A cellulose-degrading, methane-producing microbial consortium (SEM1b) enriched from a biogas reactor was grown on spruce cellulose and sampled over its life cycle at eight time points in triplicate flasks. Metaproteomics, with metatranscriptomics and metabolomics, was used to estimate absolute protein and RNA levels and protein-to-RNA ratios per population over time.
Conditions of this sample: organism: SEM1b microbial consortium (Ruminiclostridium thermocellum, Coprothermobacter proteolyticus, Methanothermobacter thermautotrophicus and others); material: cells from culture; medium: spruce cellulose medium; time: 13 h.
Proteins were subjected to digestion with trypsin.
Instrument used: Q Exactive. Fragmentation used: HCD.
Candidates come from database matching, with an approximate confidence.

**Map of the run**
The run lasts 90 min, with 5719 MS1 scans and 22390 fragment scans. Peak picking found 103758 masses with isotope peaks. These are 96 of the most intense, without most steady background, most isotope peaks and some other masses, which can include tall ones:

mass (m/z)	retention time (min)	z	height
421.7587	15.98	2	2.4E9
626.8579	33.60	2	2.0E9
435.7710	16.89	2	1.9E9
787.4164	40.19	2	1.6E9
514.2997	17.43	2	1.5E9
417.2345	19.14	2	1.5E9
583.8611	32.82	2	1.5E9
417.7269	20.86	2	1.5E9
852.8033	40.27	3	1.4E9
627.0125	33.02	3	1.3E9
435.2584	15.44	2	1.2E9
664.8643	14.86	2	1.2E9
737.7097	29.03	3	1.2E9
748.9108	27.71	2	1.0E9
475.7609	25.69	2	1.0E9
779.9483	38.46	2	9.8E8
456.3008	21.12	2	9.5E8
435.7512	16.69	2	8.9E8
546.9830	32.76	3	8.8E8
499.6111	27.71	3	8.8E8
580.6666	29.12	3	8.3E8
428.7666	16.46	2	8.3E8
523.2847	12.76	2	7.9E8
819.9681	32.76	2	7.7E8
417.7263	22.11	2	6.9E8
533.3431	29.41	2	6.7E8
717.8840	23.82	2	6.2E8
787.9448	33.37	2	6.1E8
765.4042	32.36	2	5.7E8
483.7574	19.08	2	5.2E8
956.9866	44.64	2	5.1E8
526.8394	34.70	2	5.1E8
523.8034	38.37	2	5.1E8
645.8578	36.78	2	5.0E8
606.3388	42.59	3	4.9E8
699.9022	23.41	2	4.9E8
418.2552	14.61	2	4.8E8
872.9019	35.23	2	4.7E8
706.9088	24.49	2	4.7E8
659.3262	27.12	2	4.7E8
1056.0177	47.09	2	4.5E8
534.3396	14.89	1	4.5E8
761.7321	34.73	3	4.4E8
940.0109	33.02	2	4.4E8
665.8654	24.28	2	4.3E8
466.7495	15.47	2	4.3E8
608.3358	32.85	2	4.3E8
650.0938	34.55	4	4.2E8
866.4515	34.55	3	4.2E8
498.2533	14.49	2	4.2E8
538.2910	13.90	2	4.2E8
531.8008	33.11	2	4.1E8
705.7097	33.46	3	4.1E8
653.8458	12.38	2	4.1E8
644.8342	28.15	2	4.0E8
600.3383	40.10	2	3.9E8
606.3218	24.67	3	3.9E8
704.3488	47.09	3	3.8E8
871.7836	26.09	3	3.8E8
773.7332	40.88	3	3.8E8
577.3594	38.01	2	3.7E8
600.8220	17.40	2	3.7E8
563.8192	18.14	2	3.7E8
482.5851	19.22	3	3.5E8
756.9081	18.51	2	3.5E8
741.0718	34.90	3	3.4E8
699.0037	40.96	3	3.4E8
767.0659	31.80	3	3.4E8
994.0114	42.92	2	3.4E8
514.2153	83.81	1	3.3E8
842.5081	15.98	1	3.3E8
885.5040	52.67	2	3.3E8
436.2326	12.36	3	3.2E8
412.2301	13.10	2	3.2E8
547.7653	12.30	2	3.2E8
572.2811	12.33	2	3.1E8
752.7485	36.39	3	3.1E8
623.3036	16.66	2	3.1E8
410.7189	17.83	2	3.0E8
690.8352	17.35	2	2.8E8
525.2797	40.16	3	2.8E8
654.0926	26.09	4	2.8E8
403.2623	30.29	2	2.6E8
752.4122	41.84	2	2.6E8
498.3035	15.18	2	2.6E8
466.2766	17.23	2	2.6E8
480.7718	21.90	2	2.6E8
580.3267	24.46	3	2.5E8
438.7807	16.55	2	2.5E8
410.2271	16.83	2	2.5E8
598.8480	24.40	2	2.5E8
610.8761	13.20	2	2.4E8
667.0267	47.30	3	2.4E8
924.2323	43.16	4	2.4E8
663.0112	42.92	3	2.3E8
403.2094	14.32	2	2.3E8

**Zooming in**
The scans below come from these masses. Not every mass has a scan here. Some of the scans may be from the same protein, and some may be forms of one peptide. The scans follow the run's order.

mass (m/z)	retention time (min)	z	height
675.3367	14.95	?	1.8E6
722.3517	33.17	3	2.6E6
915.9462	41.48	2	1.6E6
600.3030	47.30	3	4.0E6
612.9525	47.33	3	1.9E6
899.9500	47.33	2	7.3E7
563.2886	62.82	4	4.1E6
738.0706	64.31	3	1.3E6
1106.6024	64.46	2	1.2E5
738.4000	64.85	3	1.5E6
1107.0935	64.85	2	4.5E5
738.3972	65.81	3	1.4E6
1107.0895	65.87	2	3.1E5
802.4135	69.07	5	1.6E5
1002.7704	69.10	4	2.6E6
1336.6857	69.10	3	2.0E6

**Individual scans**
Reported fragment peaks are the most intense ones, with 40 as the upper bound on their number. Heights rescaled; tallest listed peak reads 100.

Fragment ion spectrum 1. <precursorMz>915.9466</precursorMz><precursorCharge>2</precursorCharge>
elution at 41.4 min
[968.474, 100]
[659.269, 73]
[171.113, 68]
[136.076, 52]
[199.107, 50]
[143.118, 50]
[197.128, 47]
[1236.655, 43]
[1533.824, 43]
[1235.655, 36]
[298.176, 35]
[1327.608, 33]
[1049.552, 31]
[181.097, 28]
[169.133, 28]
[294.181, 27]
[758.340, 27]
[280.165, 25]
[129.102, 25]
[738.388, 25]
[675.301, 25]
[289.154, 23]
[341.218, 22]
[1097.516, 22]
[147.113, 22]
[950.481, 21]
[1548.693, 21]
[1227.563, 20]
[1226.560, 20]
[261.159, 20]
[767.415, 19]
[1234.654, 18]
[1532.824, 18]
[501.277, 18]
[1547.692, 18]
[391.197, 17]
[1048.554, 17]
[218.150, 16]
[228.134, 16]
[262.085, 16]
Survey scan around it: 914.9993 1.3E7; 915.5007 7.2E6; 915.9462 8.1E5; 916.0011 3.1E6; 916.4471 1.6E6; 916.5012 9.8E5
Proposed peptide: GILGYTEEPLVSM(+31.99)DFK
Confidence: good, 90%
Peaks accounted for:
968.47 → y_8
659.27 → y_5
171.11 → b_2
136.08 → imm Y
143.12 → a_2
1327.61 → y_11
294.18 → y_2
758.34 → y_6
129.10 → y_1-H2O
675.30 → int PLVSM(+31.99)D
341.22 → b_4
1097.52 → y_9
147.11 → y_1
1548.69 → y_13 isotope
1227.56 → y_10 isotope
1226.56 → y_10
1547.69 → y_13
391.20 → y_3-H2O

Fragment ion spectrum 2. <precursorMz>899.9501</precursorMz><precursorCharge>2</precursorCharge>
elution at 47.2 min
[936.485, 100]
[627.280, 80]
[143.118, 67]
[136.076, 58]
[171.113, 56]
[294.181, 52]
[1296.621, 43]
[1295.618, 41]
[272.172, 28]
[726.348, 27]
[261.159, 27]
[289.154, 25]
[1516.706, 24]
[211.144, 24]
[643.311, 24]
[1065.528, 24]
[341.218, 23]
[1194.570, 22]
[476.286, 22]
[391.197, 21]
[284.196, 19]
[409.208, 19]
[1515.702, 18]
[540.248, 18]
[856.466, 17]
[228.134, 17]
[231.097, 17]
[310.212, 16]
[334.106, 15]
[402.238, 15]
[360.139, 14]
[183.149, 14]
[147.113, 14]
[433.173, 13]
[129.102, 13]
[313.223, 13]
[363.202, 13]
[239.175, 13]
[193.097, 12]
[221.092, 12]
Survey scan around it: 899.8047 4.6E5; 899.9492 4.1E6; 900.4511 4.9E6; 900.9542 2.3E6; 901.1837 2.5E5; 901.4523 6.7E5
Compared with scan 1, this peptide measures about 31.99 Da lighter. The peaks in common include scan 1's b_2, b_4, y_1 and y_2. Shifted by that mass: scan 1's y_5 to 627.28, y_6 to 726.35, y_8 to 936.49, y_9 to 1065.53, y_10 to 1194.57.
Proposed peptide: GILGYTEEPLVSMDFK
Confidence: firm, 99%
Peaks accounted for:
936.49 → y_8
627.28 → y_5
143.12 → a_2
136.08 → imm Y
171.11 → b_2
294.18 → y_2
1296.62 → y_11 isotope
1295.62 → y_11
726.35 → y_6
1516.71 → y_13 isotope
211.14 → int PL
643.31 → int PLVSMD
1065.53 → y_9
341.22 → b_4
1194.57 → y_10
391.20 → y_3-H2O
284.20 → b_3
409.21 → y_3
1515.70 → y_13
540.25 → y_4
231.10 → int TE
310.21 → int PLV
334.11 → int SMD
360.14 → int TEE
183.15 → int PL-CO
147.11 → y_1
433.17 → int VSMD
129.10 → y_1-H2O
313.22 → a_4
193.10 → int GY-CO
221.09 → int GY

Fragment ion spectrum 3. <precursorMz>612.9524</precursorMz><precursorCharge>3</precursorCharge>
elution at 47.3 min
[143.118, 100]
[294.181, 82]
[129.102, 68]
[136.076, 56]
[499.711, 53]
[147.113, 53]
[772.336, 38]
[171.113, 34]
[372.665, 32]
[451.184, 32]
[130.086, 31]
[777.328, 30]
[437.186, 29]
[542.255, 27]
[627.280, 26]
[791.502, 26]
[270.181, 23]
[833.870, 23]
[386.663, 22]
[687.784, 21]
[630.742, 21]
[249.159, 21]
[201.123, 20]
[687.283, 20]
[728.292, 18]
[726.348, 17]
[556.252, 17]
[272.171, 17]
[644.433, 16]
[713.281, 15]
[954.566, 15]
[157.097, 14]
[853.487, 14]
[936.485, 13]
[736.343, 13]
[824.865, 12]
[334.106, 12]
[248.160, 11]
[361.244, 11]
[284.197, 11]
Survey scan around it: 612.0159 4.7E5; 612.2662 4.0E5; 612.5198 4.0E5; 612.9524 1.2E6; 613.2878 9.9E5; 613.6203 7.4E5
Proposed peptide: GILGYTEEPLVSMDFK and a calcium ion in place of two protons (+37.947 Da), position not fixed by the fragments
Confidence: tentative, 40%
Peaks accounted for:
143.12 → a_2
294.18 → y_2
129.10 → y_1-H2O
136.08 → imm Y
147.11 → y_1
171.11 → b_2
130.09 → y_1-NH3
777.33 → y_13(2+)
627.28 → y_5
833.87 → y_14(2+)
726.35 → y_6
556.25 → y_14(3+)
936.49 → y_8
824.87 → y_14-H2O(2+)
334.11 → int SMD
284.20 → b_3

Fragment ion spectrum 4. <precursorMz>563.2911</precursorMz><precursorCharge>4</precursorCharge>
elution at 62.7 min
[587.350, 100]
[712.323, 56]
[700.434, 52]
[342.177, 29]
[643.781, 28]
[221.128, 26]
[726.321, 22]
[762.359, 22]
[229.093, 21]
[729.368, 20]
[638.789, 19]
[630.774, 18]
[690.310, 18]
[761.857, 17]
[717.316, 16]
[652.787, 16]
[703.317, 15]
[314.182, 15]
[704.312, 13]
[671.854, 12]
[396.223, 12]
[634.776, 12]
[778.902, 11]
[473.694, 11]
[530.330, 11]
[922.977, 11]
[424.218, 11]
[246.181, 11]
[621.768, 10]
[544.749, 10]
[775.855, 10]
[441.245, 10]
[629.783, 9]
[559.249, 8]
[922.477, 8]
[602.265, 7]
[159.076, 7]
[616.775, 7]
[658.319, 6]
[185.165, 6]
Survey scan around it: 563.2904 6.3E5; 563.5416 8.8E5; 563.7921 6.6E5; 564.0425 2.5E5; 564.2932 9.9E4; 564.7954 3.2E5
Proposed peptide: GTTFSTVVDGLSTFVIGGNLVK with a potassium ion in place of a proton (+37.956 Da); the site is not settled
Confidence: tentative, 40%
Peaks accounted for:
587.35 → y_6
700.43 → y_7
342.18 → int IGGN
229.09 → int GGN
729.37 → y_14(2+)
778.90 → y_15(2+)
530.33 → y_5
922.98 → y_18(2+) isotope
246.18 → y_2
922.48 → y_18(2+)
159.08 → b_2

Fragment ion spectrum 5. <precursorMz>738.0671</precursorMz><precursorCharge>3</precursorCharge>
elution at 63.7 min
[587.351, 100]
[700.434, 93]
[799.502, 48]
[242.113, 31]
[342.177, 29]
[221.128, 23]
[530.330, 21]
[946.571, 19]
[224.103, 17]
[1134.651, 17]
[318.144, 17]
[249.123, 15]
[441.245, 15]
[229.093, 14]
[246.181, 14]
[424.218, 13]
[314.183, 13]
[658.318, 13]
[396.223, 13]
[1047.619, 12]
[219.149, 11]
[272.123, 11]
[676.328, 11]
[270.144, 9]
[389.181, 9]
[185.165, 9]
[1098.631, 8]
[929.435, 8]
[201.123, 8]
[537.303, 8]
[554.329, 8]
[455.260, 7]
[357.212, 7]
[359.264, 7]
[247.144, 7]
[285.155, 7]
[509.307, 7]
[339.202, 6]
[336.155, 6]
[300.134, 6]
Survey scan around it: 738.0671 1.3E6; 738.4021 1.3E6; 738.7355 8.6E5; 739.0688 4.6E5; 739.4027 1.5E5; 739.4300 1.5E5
Proposed peptide: GTTFSTVVDGLSTFVIGGNLVK
Confidence: good, 90%
Peaks accounted for:
587.35 → y_6
700.43 → y_7
799.50 → y_8
242.11 → b_3-H2O
342.18 → int IGGN
221.13 → int TF-CO
530.33 → y_5
946.57 → y_9
1134.65 → y_11
318.14 → int TFS-H2O
249.12 → int TF
229.09 → int GGN
246.18 → y_2
1047.62 → y_10
219.15 → int FV-CO
272.12 → int VDG
676.33 → b_7-H2O
389.18 → b_4-H2O
201.12 → int TV
359.26 → y_3
247.14 → int FV
285.16 → int GNL
336.16 → int TFS

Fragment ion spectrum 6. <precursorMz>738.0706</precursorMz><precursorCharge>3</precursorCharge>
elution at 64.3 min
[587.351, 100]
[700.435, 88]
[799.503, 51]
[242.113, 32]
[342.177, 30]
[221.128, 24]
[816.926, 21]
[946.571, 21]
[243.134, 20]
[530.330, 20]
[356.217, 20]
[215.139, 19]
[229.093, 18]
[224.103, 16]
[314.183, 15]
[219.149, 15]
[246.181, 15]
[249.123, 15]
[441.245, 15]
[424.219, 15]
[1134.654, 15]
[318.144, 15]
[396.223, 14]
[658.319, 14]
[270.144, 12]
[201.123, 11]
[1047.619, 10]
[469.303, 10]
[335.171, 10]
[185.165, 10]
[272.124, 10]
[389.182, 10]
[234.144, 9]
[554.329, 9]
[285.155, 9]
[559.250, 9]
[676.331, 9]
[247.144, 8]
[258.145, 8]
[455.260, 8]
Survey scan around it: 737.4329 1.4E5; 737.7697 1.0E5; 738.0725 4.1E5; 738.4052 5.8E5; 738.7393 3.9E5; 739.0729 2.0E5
The same precursor as scan 5. The peaks in common include that scan's y_2, y_5, y_6, y_7, y_8, y_9, y_10 and y_11.
Proposed peptide: GTTFSTVVDGLSTFVIGGNLVK
Confidence: good, 90%
Peaks accounted for:
587.35 → y_6
700.44 → y_7
799.50 → y_8
242.11 → b_3-H2O
342.18 → int IGGN
221.13 → int TF-CO
946.57 → y_9
530.33 → y_5
229.09 → int GGN
219.15 → int FV-CO
246.18 → y_2
249.12 → int TF
1134.65 → y_11
201.12 → int TV
1047.62 → y_10
272.12 → int VDG
389.18 → b_4-H2O
285.16 → int GNL
676.33 → b_7-H2O
247.14 → int FV
258.15 → int GLS

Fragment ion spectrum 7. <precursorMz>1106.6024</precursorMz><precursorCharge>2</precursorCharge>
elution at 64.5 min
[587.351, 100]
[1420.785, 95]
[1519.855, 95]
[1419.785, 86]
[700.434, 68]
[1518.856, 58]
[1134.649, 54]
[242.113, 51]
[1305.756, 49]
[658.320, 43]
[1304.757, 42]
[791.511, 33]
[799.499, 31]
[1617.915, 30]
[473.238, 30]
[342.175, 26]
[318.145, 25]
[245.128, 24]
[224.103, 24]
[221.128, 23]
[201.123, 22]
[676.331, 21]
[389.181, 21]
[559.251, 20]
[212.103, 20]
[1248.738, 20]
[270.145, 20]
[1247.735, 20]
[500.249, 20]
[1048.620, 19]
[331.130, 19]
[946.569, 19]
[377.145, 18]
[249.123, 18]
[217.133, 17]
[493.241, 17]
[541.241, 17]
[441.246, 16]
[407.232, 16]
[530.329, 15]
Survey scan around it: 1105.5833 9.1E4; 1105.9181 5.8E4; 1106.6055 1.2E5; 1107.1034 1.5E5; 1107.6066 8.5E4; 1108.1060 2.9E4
The same neutral mass as scan 6, in a different charge state and at about the same time. The peaks in common include that scan's y_5, y_6, y_7, y_8, y_9 and y_11.
Proposed peptide: GTTFSTVVDGLSTFVIGGNLVK
Confidence: firm, 99%
Peaks accounted for:
587.35 → y_6
1420.79 → y_14 isotope
1519.86 → y_15 isotope
1419.79 → y_14
700.43 → y_7
1518.86 → y_15
1134.65 → y_11
242.11 → b_3-H2O
1305.76 → y_13 isotope
1304.76 → y_13
799.50 → y_8
1617.92 → y_16
342.18 → int IGGN
221.13 → int TF-CO
201.12 → int TV
676.33 → b_7-H2O
389.18 → b_4-H2O
1248.74 → y_12 isotope
1247.74 → y_12
946.57 → y_9
249.12 → int TF
530.33 → y_5

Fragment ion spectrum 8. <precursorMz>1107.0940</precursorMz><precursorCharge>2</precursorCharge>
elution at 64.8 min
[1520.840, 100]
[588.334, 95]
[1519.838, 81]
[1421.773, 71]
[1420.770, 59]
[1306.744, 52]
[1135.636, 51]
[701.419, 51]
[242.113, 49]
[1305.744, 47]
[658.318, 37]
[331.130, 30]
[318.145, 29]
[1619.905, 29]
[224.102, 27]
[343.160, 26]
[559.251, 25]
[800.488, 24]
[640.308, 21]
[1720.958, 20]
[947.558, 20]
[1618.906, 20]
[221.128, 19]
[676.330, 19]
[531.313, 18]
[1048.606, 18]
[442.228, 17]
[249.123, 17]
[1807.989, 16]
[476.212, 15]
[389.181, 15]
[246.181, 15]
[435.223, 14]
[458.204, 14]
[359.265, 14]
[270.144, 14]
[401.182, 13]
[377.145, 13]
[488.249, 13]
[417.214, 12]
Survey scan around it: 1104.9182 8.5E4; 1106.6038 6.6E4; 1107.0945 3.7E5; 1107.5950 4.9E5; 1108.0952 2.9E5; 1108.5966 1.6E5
Against scan 7, the neutral mass is about 0.98 Da heavier. Moved by the same mass: that scan's y_5 to 531.31, y_6 to 588.33, y_7 to 701.42, y_8 to 800.49, y_9 to 947.56.
Proposed peptide: GTTFSTVVDGLSTFVIGGN(+0.98)LVK
Confidence: firm, 98%
Peaks accounted for:
1520.84 → y_15 isotope
588.33 → y_6
1519.84 → y_15
1421.77 → y_14 isotope
1420.77 → y_14
1306.74 → y_13 isotope
1135.64 → y_11
701.42 → y_7
242.11 → b_3-H2O
1305.74 → y_13
1619.91 → y_16 isotope
343.16 → int IGGN(+0.98)
800.49 → y_8
947.56 → y_9
1618.91 → y_16
221.13 → int TF-CO
676.33 → b_7-H2O
531.31 → y_5
1048.61 → y_10
249.12 → int TF
476.21 → b_5-H2O
389.18 → b_4-H2O
246.18 → y_2
435.22 → int FSTV
359.27 → y_3

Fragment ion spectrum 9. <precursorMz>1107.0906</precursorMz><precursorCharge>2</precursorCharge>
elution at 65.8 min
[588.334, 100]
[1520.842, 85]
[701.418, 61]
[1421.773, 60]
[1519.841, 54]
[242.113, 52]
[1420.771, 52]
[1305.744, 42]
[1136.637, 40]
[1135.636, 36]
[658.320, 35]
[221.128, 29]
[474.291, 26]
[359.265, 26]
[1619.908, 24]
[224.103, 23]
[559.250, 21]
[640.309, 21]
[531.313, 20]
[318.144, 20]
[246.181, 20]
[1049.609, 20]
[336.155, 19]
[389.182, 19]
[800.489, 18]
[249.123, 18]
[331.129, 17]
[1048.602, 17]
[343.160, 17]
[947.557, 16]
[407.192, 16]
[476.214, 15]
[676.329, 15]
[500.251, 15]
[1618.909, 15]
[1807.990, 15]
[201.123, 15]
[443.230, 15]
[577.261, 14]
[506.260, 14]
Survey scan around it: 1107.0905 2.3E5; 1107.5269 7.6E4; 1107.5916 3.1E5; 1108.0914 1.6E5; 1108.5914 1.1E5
The same precursor as scan 8. Shared peaks include scan 8's y_8, y_9, y_10, y_11, y_13, y_14, y_15 and y_16.
Proposed peptide: GTTFSTVVDGLSTFVIGGN(+0.98)LVK
Confidence: firm, 99%
Peaks accounted for:
588.33 → y_6
1520.84 → y_15 isotope
701.42 → y_7
1421.77 → y_14 isotope
1519.84 → y_15
242.11 → b_3-H2O
1420.77 → y_14
1305.74 → y_13
1136.64 → y_11 isotope
1135.64 → y_11
221.13 → int TF-CO
474.29 → y_4
359.27 → y_3
1619.91 → y_16 isotope
531.31 → y_5
318.14 → int TFS-H2O
246.18 → y_2
1049.61 → y_10 isotope
336.16 → int TFS
389.18 → b_4-H2O
800.49 → y_8
249.12 → int TF
1048.60 → y_10
343.16 → int IGGN(+0.98)
947.56 → y_9
407.19 → b_4
476.21 → b_5-H2O
676.33 → b_7-H2O
1618.91 → y_16
201.12 → int TV
577.26 → b_6-H2O

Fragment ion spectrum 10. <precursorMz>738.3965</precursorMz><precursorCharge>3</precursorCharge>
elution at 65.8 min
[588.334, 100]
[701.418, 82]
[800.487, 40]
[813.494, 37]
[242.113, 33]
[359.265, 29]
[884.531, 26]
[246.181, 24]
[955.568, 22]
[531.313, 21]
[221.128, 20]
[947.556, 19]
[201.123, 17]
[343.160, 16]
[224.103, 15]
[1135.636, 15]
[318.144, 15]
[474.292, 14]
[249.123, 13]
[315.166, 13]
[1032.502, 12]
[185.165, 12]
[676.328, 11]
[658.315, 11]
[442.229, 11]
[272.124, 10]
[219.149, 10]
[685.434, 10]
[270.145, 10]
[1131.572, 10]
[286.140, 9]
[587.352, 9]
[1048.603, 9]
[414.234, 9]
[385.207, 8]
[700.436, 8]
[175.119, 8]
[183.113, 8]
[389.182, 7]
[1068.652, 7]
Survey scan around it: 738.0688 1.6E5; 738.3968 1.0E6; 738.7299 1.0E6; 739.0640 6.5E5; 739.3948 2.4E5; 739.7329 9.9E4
The same neutral mass as scan 9, in a different charge state and at about the same time. The peaks in common include that scan's y_4, y_5, y_6, y_7, y_8, y_9, y_10 and y_11.
Proposed peptide: GTTFSTVVDGLSTFVIGGN(+0.98)LVK
Confidence: good, 90%
Peaks accounted for:
588.33 → y_6
701.42 → y_7
800.49 → y_8
242.11 → b_3-H2O
359.27 → y_3
246.18 → y_2
531.31 → y_5
221.13 → int TF-CO
947.56 → y_9
201.12 → int TV
343.16 → int IGGN(+0.98)
1135.64 → y_11
474.29 → y_4
249.12 → int TF
676.33 → b_7-H2O
272.12 → int VDG
286.14 → int DGL
1048.60 → y_10
385.21 → int VDGL
183.11 → int TV-H2O
389.18 → b_4-H2O

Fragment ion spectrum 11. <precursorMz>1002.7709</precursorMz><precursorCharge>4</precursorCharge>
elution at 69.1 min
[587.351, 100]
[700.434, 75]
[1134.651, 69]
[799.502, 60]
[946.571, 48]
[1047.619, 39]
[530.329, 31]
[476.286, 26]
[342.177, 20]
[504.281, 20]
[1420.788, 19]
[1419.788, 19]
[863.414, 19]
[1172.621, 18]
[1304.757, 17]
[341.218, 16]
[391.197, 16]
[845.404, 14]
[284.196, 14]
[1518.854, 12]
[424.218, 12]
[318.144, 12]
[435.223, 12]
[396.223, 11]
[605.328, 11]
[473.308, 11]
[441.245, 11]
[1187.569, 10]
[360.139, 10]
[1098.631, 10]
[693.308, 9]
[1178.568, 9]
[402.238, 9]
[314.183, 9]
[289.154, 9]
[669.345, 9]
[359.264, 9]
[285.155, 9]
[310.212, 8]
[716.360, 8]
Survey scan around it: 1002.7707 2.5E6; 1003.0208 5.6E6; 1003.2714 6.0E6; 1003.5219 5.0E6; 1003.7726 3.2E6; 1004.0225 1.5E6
Relative to scan 7, this peptide measures about 1795.86 Da heavier. The peaks in common include scan 7's y_6, y_7, y_8, y_9, y_11, y_13, y_14 and y_15.
Proposed peptide: GILGYTEEPLVSM(+15.99)DFKGTTFSTVVDGLSTFVIGGNLVK
Confidence: good, 90%
Peaks accounted for:
587.35 → y_6
700.43 → y_7
1134.65 → y_11
799.50 → y_8
946.57 → y_9
1047.62 → y_10
530.33 → y_5
476.29 → a_5
342.18 → int IGGN
504.28 → b_5
1420.79 → y_14 isotope
1419.79 → y_14
863.41 → b_8
1172.62 → b_11
1304.76 → y_13
341.22 → b_4
391.20 → int DFK
845.40 → b_8-H2O
284.20 → b_3
1518.85 → y_15
435.22 → int LGYT
605.33 → b_6
473.31 → y_4
1187.57 → b_22-NH3(2+)
360.14 → int TEE
359.26 → y_3
285.16 → int GNL
310.21 → int PLV
716.36 → b_7-H2O

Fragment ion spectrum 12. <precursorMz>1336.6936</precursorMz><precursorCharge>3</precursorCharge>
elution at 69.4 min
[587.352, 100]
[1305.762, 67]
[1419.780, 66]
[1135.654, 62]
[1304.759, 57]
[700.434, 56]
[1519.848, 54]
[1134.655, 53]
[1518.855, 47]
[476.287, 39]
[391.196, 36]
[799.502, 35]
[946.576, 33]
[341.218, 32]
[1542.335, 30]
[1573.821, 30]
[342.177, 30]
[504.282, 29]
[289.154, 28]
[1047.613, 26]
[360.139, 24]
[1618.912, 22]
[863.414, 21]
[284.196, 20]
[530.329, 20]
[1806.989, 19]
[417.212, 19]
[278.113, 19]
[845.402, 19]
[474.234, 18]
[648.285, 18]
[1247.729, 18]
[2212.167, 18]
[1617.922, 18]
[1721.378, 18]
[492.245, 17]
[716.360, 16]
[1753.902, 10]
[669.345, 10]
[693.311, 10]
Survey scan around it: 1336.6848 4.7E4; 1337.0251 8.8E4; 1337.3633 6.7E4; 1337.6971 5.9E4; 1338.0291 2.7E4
The same neutral mass as scan 11, in a different charge state and at about the same time. The peaks in common include that scan's y_7, y_8, y_9, y_10, y_11, y_13, y_14 and y_15.
Proposed peptide: GILGYTEEPLVSM(+15.99)DFKGTTFSTVVDGLSTFVIGGNLVK
Confidence: good, 90%
Peaks accounted for:
587.35 → y_6
1305.76 → y_13 isotope
1419.78 → y_14
1135.65 → y_11 isotope
1304.76 → y_13
700.43 → y_7
1519.85 → y_15 isotope
1134.66 → y_11
1518.86 → y_15
476.29 → a_5
391.20 → int DFK
799.50 → y_8
946.58 → y_9
341.22 → b_4
342.18 → int IGGN
504.28 → b_5
1047.61 → y_10
360.14 → int TEE
1618.91 → y_16 isotope
863.41 → b_8
284.20 → b_3
530.33 → y_5
845.40 → b_8-H2O
1247.73 → y_12
2212.17 → y_22
1617.92 → y_16
716.36 → b_7-H2O

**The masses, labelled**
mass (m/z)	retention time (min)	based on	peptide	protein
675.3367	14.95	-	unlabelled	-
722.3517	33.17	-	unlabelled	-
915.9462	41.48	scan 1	GILGYTEEPLVSM(+31.99)DFK	gap
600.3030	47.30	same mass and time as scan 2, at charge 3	GILGYTEEPLVSMDFK	gap
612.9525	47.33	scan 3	GILGYTEEPLVSMDFK and a calcium ion in place of two protons (+37.947 Da), position not fixed by the fragments (only a guess)	gap, if the peptide is right
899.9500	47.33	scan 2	GILGYTEEPLVSMDFK	gap
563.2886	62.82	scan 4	GTTFSTVVDGLSTFVIGGNLVK with a potassium ion in place of a proton (+37.956 Da) (unlocalised) (only a guess)	gap, if the peptide is right
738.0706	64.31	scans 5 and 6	GTTFSTVVDGLSTFVIGGNLVK	gap
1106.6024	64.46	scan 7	GTTFSTVVDGLSTFVIGGNLVK	gap
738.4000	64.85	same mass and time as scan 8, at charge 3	GTTFSTVVDGLSTFVIGGN(+0.98)LVK	gap
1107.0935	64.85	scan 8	GTTFSTVVDGLSTFVIGGN(+0.98)LVK	gap
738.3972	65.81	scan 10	GTTFSTVVDGLSTFVIGGN(+0.98)LVK	gap
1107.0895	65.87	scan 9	GTTFSTVVDGLSTFVIGGN(+0.98)LVK	gap
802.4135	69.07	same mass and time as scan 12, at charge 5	GILGYTEEPLVSM(+15.99)DFKGTTFSTVVDGLSTFVIGGNLVK	gap
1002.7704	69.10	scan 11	GILGYTEEPLVSM(+15.99)DFKGTTFSTVVDGLSTFVIGGNLVK	gap
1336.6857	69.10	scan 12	GILGYTEEPLVSM(+15.99)DFKGTTFSTVVDGLSTFVIGGNLVK	gap

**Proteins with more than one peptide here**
- Scans 1, 2, 5, 6, 7, 8, 9, 10, 11 and 12: 3 peptides of Glyceraldehyde-3-phosphate dehydrogenase (gap, B5Y8H9, Coprothermobacter proteolyticus). These scans cover residues 272-309 of its 336 residues. Scans 3 and 4 may belong here too.